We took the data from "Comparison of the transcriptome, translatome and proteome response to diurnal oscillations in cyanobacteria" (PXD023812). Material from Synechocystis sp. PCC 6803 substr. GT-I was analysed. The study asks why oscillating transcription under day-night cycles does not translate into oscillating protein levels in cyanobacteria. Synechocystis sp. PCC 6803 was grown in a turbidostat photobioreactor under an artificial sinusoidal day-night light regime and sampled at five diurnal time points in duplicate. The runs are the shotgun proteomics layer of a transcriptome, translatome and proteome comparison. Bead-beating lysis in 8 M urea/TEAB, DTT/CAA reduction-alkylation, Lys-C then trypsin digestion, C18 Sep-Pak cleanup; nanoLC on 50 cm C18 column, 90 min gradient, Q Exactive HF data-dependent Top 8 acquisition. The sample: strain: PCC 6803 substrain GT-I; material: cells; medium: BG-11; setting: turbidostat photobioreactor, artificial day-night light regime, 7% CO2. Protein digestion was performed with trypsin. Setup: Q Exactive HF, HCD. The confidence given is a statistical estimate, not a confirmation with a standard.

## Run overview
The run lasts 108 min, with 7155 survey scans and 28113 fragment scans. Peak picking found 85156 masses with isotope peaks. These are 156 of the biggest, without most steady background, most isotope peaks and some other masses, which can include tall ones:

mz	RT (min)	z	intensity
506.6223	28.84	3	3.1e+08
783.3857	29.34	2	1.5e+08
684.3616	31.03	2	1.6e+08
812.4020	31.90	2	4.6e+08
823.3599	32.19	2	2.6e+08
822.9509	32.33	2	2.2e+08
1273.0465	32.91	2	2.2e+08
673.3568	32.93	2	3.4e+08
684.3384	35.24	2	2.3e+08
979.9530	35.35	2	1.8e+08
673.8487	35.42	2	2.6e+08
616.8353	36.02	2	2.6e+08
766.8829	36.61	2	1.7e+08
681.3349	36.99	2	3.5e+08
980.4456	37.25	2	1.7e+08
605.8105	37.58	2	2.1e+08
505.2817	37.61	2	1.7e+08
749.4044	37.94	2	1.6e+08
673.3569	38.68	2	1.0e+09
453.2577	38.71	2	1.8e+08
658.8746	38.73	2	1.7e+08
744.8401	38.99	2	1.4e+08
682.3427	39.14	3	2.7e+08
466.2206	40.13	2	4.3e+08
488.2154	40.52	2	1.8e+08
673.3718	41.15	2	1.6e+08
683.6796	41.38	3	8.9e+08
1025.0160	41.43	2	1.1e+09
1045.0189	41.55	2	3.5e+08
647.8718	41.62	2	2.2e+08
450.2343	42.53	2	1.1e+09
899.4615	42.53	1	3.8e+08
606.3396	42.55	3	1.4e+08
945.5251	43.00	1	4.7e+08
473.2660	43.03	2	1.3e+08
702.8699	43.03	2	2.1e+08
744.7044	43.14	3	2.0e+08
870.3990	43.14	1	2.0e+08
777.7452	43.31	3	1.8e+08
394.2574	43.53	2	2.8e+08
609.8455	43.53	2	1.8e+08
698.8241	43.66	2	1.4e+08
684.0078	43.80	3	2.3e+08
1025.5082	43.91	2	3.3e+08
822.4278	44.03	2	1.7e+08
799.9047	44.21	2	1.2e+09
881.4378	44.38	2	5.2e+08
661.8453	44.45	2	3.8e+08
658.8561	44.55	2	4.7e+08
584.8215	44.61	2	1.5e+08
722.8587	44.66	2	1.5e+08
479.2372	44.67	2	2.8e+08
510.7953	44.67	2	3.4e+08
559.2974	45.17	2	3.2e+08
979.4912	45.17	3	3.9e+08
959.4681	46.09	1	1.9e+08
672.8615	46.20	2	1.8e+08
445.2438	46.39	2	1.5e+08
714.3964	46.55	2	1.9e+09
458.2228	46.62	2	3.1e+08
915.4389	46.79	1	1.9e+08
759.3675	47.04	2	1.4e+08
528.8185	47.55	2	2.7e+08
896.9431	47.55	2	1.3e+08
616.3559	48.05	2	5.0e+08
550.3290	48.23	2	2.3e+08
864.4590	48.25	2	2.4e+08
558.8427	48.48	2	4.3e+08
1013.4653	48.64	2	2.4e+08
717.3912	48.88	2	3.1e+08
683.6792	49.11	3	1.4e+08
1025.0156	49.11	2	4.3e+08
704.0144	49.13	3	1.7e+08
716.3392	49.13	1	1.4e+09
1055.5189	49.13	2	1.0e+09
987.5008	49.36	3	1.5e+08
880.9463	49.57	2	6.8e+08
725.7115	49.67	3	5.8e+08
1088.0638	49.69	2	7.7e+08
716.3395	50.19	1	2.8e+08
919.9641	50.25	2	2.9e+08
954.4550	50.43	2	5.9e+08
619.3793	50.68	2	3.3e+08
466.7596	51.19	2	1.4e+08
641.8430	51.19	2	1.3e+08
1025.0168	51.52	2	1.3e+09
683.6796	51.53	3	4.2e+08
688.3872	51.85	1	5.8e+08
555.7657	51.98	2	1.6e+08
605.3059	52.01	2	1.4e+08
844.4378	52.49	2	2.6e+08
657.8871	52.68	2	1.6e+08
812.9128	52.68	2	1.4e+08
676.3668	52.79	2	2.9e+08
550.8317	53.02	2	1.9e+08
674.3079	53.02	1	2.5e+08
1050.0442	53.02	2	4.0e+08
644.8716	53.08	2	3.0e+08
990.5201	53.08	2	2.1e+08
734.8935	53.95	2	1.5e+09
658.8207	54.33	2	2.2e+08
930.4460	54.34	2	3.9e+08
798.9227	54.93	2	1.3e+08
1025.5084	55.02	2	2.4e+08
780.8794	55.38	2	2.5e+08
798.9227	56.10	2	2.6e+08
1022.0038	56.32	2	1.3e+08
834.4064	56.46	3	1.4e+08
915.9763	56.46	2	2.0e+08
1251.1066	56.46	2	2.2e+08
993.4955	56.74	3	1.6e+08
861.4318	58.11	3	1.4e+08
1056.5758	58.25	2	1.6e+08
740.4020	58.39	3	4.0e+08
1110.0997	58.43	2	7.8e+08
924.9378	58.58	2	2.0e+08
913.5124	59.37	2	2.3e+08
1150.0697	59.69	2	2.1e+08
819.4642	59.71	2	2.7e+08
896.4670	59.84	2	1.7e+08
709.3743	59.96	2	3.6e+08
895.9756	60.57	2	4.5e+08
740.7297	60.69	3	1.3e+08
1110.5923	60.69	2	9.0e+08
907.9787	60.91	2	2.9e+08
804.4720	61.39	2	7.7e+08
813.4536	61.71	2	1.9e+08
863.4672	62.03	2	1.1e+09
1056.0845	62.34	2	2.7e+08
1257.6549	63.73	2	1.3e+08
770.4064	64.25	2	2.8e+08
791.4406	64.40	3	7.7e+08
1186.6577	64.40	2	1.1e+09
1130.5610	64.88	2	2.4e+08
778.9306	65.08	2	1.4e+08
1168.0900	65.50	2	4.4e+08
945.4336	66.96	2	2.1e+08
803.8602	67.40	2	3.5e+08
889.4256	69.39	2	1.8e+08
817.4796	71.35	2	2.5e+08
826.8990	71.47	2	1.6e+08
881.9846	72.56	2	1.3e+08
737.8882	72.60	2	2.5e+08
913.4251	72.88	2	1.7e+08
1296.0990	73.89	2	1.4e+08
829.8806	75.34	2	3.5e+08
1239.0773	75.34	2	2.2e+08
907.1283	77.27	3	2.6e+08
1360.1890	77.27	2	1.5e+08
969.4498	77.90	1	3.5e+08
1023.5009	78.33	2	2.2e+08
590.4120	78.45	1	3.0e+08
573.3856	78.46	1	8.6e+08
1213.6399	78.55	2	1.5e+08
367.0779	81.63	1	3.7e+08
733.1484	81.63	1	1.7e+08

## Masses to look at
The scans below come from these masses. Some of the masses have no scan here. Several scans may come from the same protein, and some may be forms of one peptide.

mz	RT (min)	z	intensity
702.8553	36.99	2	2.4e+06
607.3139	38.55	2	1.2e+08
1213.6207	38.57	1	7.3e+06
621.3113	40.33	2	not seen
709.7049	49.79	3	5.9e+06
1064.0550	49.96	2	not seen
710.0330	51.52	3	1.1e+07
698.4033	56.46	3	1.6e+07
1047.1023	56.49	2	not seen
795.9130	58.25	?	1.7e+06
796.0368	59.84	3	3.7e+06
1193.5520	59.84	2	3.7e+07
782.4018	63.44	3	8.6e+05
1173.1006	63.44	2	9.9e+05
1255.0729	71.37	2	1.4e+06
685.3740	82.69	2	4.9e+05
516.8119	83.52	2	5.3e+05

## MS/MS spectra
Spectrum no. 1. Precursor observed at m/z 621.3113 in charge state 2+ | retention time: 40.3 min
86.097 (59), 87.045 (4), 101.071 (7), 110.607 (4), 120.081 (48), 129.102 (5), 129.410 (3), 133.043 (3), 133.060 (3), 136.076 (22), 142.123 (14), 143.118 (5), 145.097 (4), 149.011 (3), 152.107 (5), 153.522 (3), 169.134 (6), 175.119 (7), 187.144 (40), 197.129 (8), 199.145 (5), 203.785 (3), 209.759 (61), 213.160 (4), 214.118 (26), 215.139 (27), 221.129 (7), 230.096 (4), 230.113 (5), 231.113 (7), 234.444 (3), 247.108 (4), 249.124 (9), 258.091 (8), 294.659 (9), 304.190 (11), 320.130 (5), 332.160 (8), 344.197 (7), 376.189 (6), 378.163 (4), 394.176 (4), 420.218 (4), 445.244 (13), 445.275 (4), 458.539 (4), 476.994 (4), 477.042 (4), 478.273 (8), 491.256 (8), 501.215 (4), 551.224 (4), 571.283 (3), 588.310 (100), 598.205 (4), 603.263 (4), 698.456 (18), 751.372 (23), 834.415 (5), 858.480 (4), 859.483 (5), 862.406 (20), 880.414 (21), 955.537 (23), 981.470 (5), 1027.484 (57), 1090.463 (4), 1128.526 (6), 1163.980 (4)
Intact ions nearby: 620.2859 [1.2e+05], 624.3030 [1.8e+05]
Identified fragments: y1+ +R (175.12), y4+ +STG (420.22), y6+ +PA (588.31), y6++ (294.66), y7++ +Y (376.19), y8+ +T[Formyl] (880.41), y9+ +F (1027.48), y10+ +T (1128.53), b2+ +LT (215.14), b4+ +FT[Formyl] (491.26), b6+ +YP (751.37), y6-NH3+ (571.28), y8-H2O+ (862.41), b2-H2O+ (197.13), b3-H2O+ (344.20), a2+ (187.14), TF-CO internal (221.13), TF-H2O internal (231.11), TF internal (249.12), YPA internal (332.16), TFT[Formyl] internal (378.16), Imm-L/I (86.10), Imm-F (120.08), Imm-Y (136.08)
Best match: LTFT[Formyl]YPASTGR [highly likely, 90%]

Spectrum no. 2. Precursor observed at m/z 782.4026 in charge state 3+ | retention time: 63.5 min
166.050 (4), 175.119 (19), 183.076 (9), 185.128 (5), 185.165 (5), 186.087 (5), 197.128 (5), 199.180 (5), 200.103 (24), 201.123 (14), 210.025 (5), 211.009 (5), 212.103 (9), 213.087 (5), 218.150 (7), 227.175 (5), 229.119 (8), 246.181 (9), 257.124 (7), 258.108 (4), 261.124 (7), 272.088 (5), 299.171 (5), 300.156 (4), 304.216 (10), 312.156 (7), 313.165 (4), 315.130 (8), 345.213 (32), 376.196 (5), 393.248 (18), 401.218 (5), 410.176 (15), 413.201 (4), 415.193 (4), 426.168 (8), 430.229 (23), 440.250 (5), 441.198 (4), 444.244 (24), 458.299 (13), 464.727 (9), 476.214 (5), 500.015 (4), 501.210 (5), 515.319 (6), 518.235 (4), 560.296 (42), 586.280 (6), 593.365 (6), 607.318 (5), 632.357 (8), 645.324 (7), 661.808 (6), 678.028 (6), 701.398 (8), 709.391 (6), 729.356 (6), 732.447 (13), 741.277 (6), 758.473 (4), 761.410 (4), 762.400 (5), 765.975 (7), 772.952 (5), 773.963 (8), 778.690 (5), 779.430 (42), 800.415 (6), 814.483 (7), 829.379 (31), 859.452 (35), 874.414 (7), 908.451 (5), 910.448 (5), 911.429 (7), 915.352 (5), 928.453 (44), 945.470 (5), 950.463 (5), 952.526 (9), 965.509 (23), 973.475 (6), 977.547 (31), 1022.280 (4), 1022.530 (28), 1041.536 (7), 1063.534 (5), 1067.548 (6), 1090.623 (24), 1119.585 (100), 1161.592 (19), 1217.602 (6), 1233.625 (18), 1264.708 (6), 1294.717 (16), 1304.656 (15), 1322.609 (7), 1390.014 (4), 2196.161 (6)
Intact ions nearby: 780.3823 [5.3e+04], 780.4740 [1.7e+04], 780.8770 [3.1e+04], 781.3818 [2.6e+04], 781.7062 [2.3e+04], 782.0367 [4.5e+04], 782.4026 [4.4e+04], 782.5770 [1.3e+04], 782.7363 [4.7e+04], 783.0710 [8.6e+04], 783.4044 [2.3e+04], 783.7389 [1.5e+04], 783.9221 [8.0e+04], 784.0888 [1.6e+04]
Identified fragments: y2+ +VK (246.18), y3+ +F (393.25), y3++ (197.13), y5+ +SL (593.37), y7+ +GE (779.43), y8+ +W (965.51), y9+ +G (1022.53), y10+ +P (1119.59), y10++ (560.30), y11+ +N (1233.63), y12+ +A (1304.66), b2+ +AQ (200.10), b3+ +G (257.12), b5+ +FN (518.24), b8+ +PDV (829.38), b9+ +V (928.45), b10+ +I (1041.54), y7-NH3+ (762.40), b2-NH3+ (183.08), b5-NH3+ (501.21), b9-H2O+ (910.45), b9-NH3+ (911.43), IA internal (185.13), QG internal (186.09), SL internal (201.12), NP internal (212.10), PD internal (213.09), IAN internal (299.17), PDV internal (312.16)
Best match: AQGFNPDVVIANPGWGESLFVK [almost certain, 99%]

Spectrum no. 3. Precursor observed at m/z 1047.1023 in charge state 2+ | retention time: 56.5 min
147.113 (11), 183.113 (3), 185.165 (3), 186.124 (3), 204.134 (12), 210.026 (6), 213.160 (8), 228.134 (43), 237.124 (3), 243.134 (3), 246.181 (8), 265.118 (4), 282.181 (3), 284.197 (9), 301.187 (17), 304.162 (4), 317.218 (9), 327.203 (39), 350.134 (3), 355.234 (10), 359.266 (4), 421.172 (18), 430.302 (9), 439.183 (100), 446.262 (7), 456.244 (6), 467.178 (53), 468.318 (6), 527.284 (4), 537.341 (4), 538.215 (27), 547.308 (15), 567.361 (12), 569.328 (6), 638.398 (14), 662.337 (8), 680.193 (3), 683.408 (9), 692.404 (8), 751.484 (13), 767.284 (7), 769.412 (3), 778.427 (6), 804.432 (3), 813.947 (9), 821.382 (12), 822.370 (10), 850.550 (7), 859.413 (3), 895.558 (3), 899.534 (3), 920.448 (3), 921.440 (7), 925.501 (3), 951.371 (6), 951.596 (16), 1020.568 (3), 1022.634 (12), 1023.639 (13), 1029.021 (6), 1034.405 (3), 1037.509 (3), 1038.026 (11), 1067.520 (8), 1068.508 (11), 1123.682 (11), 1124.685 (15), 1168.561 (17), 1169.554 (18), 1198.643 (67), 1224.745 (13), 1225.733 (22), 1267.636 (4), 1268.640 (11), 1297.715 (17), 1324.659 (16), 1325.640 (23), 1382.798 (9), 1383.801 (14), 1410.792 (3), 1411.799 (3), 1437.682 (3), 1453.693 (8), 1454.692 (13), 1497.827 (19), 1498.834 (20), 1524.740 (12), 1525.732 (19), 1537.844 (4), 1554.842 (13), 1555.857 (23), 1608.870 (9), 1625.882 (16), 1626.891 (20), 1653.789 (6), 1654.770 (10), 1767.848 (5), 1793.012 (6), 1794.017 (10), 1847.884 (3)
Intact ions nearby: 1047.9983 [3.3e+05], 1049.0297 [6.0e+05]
Identified fragments: y1+ +K (147.11), y2+ +G (204.13), y3+ +P (301.19), y8+ (899.53), y11+ +PSD (1198.64), y12+ +V (1297.72), y13+ +L (1410.79), y14+ +S (1497.83), y15+ +Q (1625.88), b2+ +VL (213.16), b3+ +A (284.20), b4+ +A (355.23), b5+ +L (468.32), b7+ +QS (683.41), b9+ +LV (895.56), b17+ (1793.01), y2-H2O+ (186.12), y15-NH3+ (1608.87), a2+ (185.17), y13+ isotope (1411.80), y14+ isotope (1498.83), y15+ isotope (1626.89), b17+ isotope (1794.02)
Best match: VLAALQSLVPSDLDRLTPGK [almost certain, 99%]

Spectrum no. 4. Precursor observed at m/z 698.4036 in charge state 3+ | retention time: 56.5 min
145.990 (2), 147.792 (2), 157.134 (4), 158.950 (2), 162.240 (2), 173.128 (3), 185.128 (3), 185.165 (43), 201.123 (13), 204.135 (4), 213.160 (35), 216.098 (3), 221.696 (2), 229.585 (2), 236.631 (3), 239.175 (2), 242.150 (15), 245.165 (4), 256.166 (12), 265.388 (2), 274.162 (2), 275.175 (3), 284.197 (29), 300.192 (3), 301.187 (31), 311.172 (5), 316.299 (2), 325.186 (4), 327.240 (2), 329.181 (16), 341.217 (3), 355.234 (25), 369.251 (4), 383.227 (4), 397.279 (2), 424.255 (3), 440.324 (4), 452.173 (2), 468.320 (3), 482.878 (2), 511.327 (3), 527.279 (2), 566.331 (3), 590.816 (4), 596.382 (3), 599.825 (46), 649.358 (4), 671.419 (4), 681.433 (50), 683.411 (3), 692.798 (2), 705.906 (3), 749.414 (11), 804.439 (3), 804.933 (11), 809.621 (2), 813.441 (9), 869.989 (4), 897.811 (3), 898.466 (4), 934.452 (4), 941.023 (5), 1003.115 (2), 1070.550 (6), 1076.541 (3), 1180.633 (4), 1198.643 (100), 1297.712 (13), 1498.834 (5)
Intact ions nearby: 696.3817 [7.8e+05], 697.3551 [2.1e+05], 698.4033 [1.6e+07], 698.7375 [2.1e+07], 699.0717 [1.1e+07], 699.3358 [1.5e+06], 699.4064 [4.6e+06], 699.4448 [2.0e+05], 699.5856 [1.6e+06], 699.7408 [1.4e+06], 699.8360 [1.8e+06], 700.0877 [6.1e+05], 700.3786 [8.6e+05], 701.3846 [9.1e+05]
Same neutral mass as scan 3, in a different charge state and at about the same time. The peaks in common include that scan's b3+, b4+, b5+, b7+, y2+, y3+, y11+ and y12+.
Identified fragments: y2+ +GK (204.14), y3+ +P (301.19), y6+ +RLT (671.42), y11+ (1198.64), y11++ (599.83), y12+ +V (1297.71), y12++ (649.36), y13++ +L (705.91), y14++ +S (749.41), y15++ +Q (813.44), y16++ +L (869.99), y18++ +AA (941.02), b2+ +VL (213.16), b3+ +A (284.20), b4+ +A (355.23), b5+ +L (468.32), b6+ +Q (596.38), b7+ +S (683.41), y11-H2O+ (1180.63), y11-H2O++ (590.82), y15-H2O++ (804.44), y15-NH3++ (804.93), a2+ (185.17), a4+ (327.24), a5+ (440.32), LA-CO internal (157.13), SL-CO internal (173.13), LA internal (185.13), SL internal (201.12), QS internal (216.10), LQ internal (242.15), LAA internal (256.17), SLV internal (300.19), LQS-H2O internal (311.17), LQS internal (329.18), LAAL internal (369.25)
Best match: VLAALQSLVPSDLDRLTPGK [almost certain, 99%]

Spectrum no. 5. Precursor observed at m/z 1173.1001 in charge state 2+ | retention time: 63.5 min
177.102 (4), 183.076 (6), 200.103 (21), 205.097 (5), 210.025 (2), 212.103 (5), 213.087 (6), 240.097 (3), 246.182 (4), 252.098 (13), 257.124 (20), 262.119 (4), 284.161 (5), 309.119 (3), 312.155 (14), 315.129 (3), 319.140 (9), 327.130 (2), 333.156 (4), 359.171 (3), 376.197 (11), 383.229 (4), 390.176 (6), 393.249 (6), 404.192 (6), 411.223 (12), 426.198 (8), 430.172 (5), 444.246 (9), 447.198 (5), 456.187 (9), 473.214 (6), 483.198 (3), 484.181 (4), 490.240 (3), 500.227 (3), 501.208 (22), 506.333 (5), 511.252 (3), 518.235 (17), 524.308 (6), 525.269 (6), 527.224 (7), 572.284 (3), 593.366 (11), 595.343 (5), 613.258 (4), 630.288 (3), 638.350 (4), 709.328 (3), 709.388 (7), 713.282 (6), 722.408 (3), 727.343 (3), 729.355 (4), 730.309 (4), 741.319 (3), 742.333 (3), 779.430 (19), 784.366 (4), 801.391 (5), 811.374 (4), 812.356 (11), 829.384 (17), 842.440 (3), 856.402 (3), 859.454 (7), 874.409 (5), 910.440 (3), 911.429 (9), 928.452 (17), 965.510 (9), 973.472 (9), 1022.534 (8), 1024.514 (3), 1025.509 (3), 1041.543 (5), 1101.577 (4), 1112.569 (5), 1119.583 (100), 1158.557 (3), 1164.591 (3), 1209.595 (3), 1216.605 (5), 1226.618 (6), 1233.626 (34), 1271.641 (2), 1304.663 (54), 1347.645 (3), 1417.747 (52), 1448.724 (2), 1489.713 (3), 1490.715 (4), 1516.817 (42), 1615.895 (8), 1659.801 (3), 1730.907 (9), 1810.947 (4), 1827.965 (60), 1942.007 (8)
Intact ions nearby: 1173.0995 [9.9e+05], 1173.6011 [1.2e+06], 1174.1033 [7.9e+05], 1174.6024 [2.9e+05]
Same neutral mass as scan 2, in a different charge state and at about the same time. Recurring here: scan 2's y3+, y5+, y7+, y8+, y9+, y10+, y11+ and y12+.
Identified fragments: y2+ +VK (246.18), y3+ +F (393.25), y4+ +L (506.33), y5+ +S (593.37), y6+ +E (722.41), y7+ +G (779.43), y8+ +W (965.51), y9+ +G (1022.53), y10+ +P (1119.58), y11+ +N (1233.63), y12+ +A (1304.66), y13+ +I (1417.75), y14+ +V (1516.82), y15+ +V (1615.90), y16+ +D (1730.91), y17+ +P (1827.97), y18+ +N (1942.01), b2+ +AQ (200.10), b3+ +G (257.12), b4+ +F (404.19), b5+ +N (518.24), b7+ +PD (730.31), b8+ +V (829.38), b9+ +V (928.45), b10+ +I (1041.54), b11+ +A (1112.57), b12+ +N (1226.62), y10-H2O+ (1101.58), y11-NH3+ (1216.61), y17-NH3+ (1810.95), b2-NH3+ (183.08), b3-NH3+ (240.10), b5-H2O+ (500.23), b5-NH3+ (501.21), b7-NH3+ (713.28), b8-H2O+ (811.37), b8-NH3+ (812.36), b9-H2O+ (910.44), b9-NH3+ (911.43), b10-NH3+ (1024.51), b12-NH3+ (1209.60), a4+ (376.20), a5+ (490.24), a8+ (801.39), precursor-NH3++ (1164.59), GF-CO internal (177.10), GF internal (205.10), NP internal (212.10), PD internal (213.09), FN internal (262.12), PDV internal (312.16), GFN internal (319.14), NPD internal (327.13), QGF internal (333.16), FNP internal (359.17), PDVV internal (411.22), NPDV internal (426.20), GWGE internal (430.17), QGFN internal (447.20), PDVVI internal (524.31), PGWGE internal (527.22), PDVVIA internal (595.34)
Best match: AQGFNPDVVIANPGWGESLFVK [almost certain, 99%]

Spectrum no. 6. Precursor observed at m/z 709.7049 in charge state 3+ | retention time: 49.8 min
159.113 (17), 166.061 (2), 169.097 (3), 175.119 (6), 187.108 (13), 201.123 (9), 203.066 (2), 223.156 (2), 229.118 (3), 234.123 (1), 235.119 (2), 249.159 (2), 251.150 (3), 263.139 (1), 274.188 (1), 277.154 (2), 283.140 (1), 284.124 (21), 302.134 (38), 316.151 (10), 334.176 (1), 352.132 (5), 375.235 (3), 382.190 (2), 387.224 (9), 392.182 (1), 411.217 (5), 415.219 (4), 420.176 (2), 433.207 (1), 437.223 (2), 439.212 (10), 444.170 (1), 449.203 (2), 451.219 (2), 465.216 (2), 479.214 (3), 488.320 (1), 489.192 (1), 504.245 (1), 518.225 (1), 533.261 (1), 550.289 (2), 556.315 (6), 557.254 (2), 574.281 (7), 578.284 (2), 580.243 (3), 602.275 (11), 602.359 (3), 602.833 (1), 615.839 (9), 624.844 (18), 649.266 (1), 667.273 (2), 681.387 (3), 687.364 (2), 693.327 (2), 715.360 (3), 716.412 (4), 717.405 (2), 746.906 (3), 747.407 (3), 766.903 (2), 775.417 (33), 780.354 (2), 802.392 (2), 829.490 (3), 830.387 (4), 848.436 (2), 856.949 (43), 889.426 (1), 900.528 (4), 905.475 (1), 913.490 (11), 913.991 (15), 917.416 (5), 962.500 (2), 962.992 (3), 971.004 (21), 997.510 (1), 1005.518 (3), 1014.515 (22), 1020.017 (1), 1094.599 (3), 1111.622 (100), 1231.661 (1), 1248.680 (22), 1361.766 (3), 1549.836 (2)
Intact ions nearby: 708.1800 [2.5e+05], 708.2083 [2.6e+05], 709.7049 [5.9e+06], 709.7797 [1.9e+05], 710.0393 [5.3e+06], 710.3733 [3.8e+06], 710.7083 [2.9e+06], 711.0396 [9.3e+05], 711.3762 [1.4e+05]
Identified fragments: y1+ +R (175.12), y2+ +V (274.19), y3+ +T (375.24), y4+ +L (488.32), y5+ +N (602.36), y6+ +N (716.41), y7+ +L (829.49), y8+ +A (900.53), y10+ +PN (1111.62), y10++ (556.32), y11+ +H (1248.68), y11++ (624.84), y12+ +I (1361.77), y12++ (681.39), y13++ +M (746.91), y14+ +G (1549.84), y14++ (775.42), y15++ +Y (856.95), y16++ +L (913.49), y17++ +D (971.00), y18++ +S (1014.52), b2+ +VS (187.11), b3+ +D (302.13), b4+ +L (415.22), b5+ +Y (578.28), y10-NH3+ (1094.60), y11-NH3+ (1231.66), y11-H2O++ (615.84), y14-NH3++ (766.90), y15-NH3++ (848.44), y17-NH3++ (962.50), y18-H2O++ (1005.52), b2-H2O+ (169.10), b3-H2O+ (284.12), a2+ (159.11), a4+ (387.22), a5+ (550.29), TV internal (201.12), SD internal (203.07), IH-CO internal (223.16), DL internal (229.12), HP internal (235.12), LY-CO internal (249.16), IH internal (251.15), LY internal (277.15), PNA internal (283.14), SDL internal (316.15), LYG internal (334.18), YGM internal (352.13), MIH internal (382.19), DLY internal (392.18), GMIH internal (439.21), DLYG internal (449.20), LYGM internal (465.22), SDLY internal (479.21), y13++ isotope (747.41), y16++ isotope (913.99)
Best match: VSDLYGMIHPNALNNLTVR [almost certain, 99%]

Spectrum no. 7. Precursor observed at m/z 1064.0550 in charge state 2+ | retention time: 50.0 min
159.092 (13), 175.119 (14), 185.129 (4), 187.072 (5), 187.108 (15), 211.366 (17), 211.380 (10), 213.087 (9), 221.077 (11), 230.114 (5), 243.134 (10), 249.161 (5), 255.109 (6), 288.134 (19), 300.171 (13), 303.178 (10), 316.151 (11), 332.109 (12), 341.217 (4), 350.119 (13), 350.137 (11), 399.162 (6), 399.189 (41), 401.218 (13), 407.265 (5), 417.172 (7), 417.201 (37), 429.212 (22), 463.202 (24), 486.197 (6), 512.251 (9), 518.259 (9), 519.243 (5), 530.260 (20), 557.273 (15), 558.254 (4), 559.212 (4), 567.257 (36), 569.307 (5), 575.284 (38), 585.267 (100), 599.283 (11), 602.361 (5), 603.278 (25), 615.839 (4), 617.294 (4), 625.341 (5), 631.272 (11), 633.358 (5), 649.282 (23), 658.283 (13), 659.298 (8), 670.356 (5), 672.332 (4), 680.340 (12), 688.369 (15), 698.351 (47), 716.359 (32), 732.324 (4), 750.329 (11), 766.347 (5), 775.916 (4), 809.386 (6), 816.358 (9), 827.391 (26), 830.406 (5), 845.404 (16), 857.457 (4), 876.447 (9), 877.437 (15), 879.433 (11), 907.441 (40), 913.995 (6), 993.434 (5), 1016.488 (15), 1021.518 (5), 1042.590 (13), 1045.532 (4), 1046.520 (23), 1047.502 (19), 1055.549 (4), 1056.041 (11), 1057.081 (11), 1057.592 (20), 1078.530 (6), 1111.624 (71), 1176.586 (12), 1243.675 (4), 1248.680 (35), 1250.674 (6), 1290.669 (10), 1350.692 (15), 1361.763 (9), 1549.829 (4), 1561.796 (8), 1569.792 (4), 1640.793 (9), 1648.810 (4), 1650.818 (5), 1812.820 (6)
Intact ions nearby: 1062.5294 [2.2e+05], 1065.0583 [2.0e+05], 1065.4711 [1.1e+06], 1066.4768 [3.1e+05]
The same neutral mass as scan 6, in a different charge state and at about the same time. Shared peaks include that scan's b2+, y1+, y5+, y10+, y11+, y12+ and y14+.
Identified fragments: y1+ +R (175.12), y5+ (602.36), y10+ (1111.62), y11+ +H (1248.68), y12+ +I (1361.76), y14+ +GM (1549.83), b2+ +VS (187.11), b7+ (766.35), b8+ +I (879.43), b9+ +H (1016.49), b10++ +P (557.27), y11-H2O++ (615.84), b6-H2O+ (617.29), precursor-NH3++ (1055.55)
Best match: VSDLYGMIHPNALNNLTVR [highly likely, 90%]

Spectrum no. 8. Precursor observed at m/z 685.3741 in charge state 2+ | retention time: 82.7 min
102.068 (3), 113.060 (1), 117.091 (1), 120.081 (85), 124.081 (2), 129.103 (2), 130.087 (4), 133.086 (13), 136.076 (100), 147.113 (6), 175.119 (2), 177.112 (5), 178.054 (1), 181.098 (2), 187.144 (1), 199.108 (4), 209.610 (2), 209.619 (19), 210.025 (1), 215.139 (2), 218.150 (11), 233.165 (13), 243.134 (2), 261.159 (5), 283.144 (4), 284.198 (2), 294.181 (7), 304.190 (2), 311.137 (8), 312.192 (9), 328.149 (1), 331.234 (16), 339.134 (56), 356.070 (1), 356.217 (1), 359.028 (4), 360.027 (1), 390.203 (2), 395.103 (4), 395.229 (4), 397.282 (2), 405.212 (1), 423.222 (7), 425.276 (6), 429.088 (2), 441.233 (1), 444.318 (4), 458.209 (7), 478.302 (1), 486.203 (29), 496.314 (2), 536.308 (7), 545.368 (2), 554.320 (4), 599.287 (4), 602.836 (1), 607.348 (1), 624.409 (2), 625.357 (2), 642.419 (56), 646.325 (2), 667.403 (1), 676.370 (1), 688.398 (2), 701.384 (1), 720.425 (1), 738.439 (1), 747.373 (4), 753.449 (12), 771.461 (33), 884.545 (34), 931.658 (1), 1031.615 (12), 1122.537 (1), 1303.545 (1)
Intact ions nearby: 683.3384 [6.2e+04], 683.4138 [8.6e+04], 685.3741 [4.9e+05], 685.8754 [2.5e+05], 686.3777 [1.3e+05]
Identified fragments: y1+ +K (147.11), y2+ +A (218.15), y3+ +L (331.23), y4+ +I (444.32), y5+ +T (545.37), y6+ +P (642.42), y7+ +E (771.46), y8+ +L (884.55), y9+ +F (1031.62), b2+ +[Formyl]-FY (339.13), b3+ +F (486.20), b4+ +L (599.29), y1-H2O+ (129.10), y1-NH3+ (130.09), y6-H2O+ (624.41), y7-H2O+ (753.45), a2+ (311.14), a3+ (458.21), precursor-H2O++ (676.37), PT-H2O internal (181.10), TI-CO internal (187.14), PT internal (199.11), TI internal (215.14), FL-CO internal (233.17), LE internal (243.13), FL internal (261.16), PTI-H2O internal (294.18), PTI internal (312.19), EPT internal (328.15), FLE internal (390.20), PTIL internal (425.28), LEPT internal (441.23), PTILA internal (496.31), Imm-F (120.08), Imm-Y (136.08)
Best match: [Formyl]-FYFLEPTILAK [highly likely, 85%]

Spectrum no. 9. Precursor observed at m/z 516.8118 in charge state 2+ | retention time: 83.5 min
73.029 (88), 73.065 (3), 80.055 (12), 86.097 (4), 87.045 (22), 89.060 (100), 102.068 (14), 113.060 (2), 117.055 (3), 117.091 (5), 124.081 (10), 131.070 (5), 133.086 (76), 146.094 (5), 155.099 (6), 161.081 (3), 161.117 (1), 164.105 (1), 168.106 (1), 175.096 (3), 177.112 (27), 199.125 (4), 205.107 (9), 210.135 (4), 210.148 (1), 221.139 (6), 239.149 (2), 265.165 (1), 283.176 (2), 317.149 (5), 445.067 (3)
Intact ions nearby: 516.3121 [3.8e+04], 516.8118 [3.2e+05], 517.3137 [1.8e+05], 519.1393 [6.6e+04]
Identified fragments: no ion series assigned
Best match: unknown

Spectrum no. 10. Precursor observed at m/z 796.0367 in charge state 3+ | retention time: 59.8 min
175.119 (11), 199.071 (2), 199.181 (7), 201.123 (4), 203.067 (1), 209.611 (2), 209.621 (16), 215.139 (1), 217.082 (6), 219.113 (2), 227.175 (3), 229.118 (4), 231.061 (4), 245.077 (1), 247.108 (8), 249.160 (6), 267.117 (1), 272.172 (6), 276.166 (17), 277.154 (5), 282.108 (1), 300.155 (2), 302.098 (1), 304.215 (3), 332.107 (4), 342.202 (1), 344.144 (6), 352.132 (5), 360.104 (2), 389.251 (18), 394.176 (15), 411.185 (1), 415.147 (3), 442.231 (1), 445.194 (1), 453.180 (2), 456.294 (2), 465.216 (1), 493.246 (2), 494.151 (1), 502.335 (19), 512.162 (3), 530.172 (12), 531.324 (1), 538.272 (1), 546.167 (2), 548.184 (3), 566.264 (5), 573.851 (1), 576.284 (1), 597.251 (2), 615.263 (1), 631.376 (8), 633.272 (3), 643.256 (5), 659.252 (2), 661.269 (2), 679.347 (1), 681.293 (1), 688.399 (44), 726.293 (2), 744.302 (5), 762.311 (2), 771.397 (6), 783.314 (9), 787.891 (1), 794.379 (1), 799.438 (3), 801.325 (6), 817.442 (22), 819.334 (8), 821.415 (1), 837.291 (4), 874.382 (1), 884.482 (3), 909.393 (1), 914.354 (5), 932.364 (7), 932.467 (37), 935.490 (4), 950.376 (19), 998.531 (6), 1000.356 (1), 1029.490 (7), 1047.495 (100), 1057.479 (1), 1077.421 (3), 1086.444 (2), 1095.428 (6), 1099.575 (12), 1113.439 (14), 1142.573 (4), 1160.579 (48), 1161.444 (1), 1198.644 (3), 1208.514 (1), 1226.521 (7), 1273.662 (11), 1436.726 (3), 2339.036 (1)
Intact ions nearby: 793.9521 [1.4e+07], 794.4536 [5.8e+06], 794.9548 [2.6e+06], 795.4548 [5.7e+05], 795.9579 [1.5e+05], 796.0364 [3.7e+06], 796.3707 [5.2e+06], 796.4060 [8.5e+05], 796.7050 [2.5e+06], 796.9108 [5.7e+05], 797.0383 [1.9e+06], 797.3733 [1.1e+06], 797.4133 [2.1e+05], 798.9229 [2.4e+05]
Identified fragments: y1+ +R (175.12), y2+ +T (276.17), y3+ +I (389.25), y4+ +I (502.34), y5+ +E (631.38), y6+ +G (688.40), y7+ +E (817.44), y8+ +D (932.47), y9+ +D (1047.50), y10+ +I (1160.58), y11+ +L (1273.66), y12+ +Y (1436.73), b2+ +ES (217.08), b5+ +TDD (548.18), b6+ +I (661.27), b7+ +T (762.31), b8+ +G (819.33), b9+ +M (950.38), b10+ +Y (1113.44), b11+ +L (1226.52), y7-H2O+ (799.44), y9-H2O+ (1029.49), y10-H2O+ (1142.57), b2-H2O+ (199.07), b4-H2O+ (415.15), b5-H2O+ (530.17), b6-H2O+ (643.26), b7-H2O+ (744.30), b8-H2O+ (801.33), b9-H2O+ (932.36), b10-H2O+ (1095.43), b11-H2O+ (1208.51), a6+ (633.27), LI-CO internal (199.18), DI-CO internal (201.12), DD-CO internal (203.07), IT internal (215.14), LI internal (227.18), DI internal (229.12), DD internal (231.06), DE internal (245.08), YL-CO internal (249.16), YL internal (277.15), GEI internal (300.16), DEG internal (302.10), TDD internal (332.11), LID internal (342.20), DDI internal (344.14), GMY internal (352.13), DDE internal (360.10), TDDI internal (445.19), TGMY internal (453.18), GMYL internal (465.22)
Best match: ESTDDITGMYLIDDEGEIITR [almost certain, 99%]

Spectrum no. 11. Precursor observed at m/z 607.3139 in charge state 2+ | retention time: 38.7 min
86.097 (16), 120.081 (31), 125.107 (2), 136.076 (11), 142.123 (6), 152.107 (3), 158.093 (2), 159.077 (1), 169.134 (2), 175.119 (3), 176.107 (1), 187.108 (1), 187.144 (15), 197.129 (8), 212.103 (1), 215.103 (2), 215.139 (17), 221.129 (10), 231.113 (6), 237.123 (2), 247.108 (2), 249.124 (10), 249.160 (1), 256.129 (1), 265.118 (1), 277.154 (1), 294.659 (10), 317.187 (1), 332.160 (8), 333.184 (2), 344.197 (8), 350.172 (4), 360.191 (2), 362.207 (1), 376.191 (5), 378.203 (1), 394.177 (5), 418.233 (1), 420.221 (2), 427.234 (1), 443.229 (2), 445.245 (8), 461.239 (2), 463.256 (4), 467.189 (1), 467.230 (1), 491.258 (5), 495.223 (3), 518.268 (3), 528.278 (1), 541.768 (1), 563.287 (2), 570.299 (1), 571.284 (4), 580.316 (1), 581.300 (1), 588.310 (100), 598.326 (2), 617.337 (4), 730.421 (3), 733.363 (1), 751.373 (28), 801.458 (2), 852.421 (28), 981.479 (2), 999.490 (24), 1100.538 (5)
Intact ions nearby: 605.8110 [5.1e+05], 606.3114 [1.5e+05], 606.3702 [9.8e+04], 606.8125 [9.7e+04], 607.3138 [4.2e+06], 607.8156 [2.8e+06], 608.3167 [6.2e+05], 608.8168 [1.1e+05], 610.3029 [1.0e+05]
Against scan 1, the neutral mass is about 27.99 Da lighter. Recurring here: that scan's b2+, y1+, y4+, y6+, y6++ and y7++. Moved by the same mass: scan 1's b4+ to 463.26, y8+ to 852.42, y9+ to 999.49, y10+ to 1100.54.
Identified fragments: y1+ +R (175.12), y3+ +TG (333.18), y4+ +S (420.22), y5+ +A (491.26), y6+ +P (588.31), y6++ (294.66), y7+ +Y (751.37), y7++ (376.19), y8+ +T (852.42), y9+ +F (999.49), y10+ +T (1100.54), b2+ +LT (215.14), b3+ +F (362.21), b4+ +T (463.26), y1-NH3+ (158.09), y6-H2O+ (570.30), y6-NH3+ (571.28), y7-H2O+ (733.36), y9-H2O+ (981.48), y10-H2O++ (541.77), b2-H2O+ (197.13), b3-H2O+ (344.20), b4-H2O+ (445.25), a2+ (187.14), AS internal (159.08), TF-CO internal (221.13), TF-H2O internal (231.11), TY-CO internal (237.12), TY-H2O internal (247.11), TF internal (249.12), PAS internal (256.13), TY internal (265.12), YPA internal (332.16), TFT internal (350.17), Imm-L/I (86.10), Imm-F (120.08), Imm-Y (136.08)
Best match: LTFTYPASTGR [almost certain, 99%]

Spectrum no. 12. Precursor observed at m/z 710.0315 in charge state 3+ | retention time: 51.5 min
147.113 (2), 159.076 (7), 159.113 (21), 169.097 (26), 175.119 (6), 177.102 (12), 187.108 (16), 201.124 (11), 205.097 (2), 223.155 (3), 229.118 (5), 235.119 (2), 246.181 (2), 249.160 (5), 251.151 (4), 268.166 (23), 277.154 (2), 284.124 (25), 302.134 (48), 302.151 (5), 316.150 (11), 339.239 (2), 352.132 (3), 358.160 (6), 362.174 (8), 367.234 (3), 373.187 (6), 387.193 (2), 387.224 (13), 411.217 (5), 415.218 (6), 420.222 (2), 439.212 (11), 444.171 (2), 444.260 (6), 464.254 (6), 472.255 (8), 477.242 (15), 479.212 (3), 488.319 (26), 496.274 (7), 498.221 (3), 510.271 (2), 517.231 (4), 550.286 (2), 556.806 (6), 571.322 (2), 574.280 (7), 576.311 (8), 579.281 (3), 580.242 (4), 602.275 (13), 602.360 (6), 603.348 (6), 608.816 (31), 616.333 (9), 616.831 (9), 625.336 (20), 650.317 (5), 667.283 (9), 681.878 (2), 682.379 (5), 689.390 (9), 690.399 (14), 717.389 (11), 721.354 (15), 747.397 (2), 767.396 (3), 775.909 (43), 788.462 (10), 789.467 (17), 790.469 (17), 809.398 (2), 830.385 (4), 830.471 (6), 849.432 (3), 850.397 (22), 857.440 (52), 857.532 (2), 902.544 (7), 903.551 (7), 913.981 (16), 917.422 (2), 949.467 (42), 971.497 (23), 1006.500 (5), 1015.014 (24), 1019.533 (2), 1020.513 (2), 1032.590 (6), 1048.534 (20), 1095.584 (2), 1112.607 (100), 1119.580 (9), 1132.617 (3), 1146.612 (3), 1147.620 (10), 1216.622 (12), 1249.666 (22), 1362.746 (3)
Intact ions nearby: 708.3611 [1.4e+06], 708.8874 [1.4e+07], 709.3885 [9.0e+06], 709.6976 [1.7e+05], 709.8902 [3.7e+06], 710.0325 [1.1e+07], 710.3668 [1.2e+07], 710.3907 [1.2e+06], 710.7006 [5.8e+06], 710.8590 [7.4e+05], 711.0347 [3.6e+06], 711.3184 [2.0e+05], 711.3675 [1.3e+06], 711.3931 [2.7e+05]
Compared with scan 7, this peptide measures about 0.98 Da heavier. Recurring here: that scan's b2+ and y1+. Moved by the same mass: scan 7's y5+ to 603.35, y10+ to 1112.61, y11+ to 1249.67, y12+ to 1362.75.
Identified fragments: y1+ +R (175.12), y4+ +LTV (488.32), y5+ +N[Deamidated] (603.35), y6+ +N (717.39), y7+ +L (830.47), y10+ +PNA (1112.61), y10++ (556.81), y11+ +H (1249.67), y11++ (625.34), y12+ +I (1362.75), y12++ (681.88), y13++ +M (747.40), y14++ +G (775.91), y15++ +Y (857.44), y16++ +L (913.98), y17++ +D (971.50), y18++ +S (1015.01), b2+ +VS (187.11), b3+ +D (302.13), b4+ +L (415.22), y10-NH3+ (1095.58), y11-H2O++ (616.33), y14-NH3++ (767.40), y18-NH3++ (1006.50), b2-H2O+ (169.10), b3-H2O+ (284.12), a2+ (159.11), a4+ (387.22), TV internal (201.12), IH-CO internal (223.16), DL internal (229.12), HP internal (235.12), LY-CO internal (249.16), IH internal (251.15), LY internal (277.15), GMI internal (302.15), SDL internal (316.15), YGM internal (352.13), GMIH internal (439.21), SDLY internal (479.21), y11-H2O++ isotope (616.83)
Best match: VSDLYGMIHPNALNN[Deamidated]LTVR [about even, 55%] / VSDLYGMIHPNALN[Deamidated]NLTVR [about even, 40%]

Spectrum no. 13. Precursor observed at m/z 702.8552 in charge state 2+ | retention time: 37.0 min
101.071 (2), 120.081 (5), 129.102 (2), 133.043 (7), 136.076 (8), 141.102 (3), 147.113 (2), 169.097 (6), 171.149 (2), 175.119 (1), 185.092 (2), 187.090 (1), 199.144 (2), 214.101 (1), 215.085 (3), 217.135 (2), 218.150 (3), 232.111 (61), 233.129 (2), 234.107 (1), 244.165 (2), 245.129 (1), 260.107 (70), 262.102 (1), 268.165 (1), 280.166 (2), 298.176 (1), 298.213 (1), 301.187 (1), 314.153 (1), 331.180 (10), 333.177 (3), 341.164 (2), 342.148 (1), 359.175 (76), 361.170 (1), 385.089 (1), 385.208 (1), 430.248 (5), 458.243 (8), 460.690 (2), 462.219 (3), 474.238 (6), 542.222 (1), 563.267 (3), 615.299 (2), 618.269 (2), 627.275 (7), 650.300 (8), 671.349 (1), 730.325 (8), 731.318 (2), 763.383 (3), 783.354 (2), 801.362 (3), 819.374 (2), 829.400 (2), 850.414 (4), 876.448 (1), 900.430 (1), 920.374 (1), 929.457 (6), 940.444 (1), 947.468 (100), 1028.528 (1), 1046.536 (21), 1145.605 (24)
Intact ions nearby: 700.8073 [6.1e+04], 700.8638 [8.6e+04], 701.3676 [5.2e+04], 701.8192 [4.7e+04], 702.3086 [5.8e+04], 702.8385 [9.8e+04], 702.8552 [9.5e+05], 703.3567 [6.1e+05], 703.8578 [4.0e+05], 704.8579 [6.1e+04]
Identified fragments: y1+ +K (147.11), y2+ +A (218.15), y3+ +D (333.18), y4+ +E (462.22), y5+ +T (563.27), y6+ +S (650.30), y7+ +I (763.38), y8+ +S (850.41), y9+ +P (947.47), y9++ (474.24), y10+ +V (1046.54), y11+ +V (1145.61), b2+ +C[Carbamidomethyl]V (260.11), b3+ +V (359.18), b4+ +V (458.24), y1-H2O+ (129.10), y9-H2O+ (929.46), y10-H2O+ (1028.53), b3-H2O+ (341.16), a1+ (133.04), a2+ (232.11), a3+ (331.18), a4+ (430.25), VV-CO internal (171.15), PS internal (185.09), VV internal (199.14), PSI-H2O internal (280.17), PSI internal (298.18), VVV internal (298.21), PSIS internal (385.21), PSISTE internal (615.30)
Best match: C[Carbamidomethyl]VVVPSISTEDAK [almost certain, 99%]

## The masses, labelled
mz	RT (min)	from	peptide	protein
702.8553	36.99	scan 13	C[Carbamidomethyl]VVVPSISTEDAK	Rehydrin (P73348)
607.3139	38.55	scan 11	LTFTYPASTGR	Rehydrin (P73348)
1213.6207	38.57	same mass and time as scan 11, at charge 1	LTFTYPASTGR	Rehydrin (P73348)
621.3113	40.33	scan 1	LTFT[Formyl]YPASTGR	Rehydrin (P73348)
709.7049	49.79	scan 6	VSDLYGMIHPNALNNLTVR	Rehydrin (P73348)
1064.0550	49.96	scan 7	VSDLYGMIHPNALNNLTVR	Rehydrin (P73348)
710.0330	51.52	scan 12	VSDLYGMIHPNALNN[Deamidated]LTVR (site uncertain)	Rehydrin (P73348)
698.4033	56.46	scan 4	VLAALQSLVPSDLDRLTPGK	gcvT
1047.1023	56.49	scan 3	VLAALQSLVPSDLDRLTPGK	gcvT
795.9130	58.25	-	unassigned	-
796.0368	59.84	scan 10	ESTDDITGMYLIDDEGEIITR	psb28
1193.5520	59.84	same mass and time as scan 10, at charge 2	ESTDDITGMYLIDDEGEIITR	psb28
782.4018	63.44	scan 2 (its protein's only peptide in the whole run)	AQGFNPDVVIANPGWGESLFVK	Sll1466 protein (P73434) (rests on one peptide)
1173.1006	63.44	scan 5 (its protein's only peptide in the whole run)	AQGFNPDVVIANPGWGESLFVK	Sll1466 protein (P73434) (rests on one peptide)
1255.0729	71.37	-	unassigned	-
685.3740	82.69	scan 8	[Formyl]-FYFLEPTILAK	psb28
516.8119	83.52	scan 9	unassigned	-

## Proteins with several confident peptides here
- Scans 1, 6, 7, 11, 12 and 13: 3 peptides of Rehydrin (slr1198, P73348). These scans cover residues 104-122, 135-145 and 177-189 of its 211 residues.
- Scans 8 and 10: 2 peptides of Photosystem II reaction center Psb28 protein (psb28, Q55356). These scans cover residues 33-64 of its 112 residues.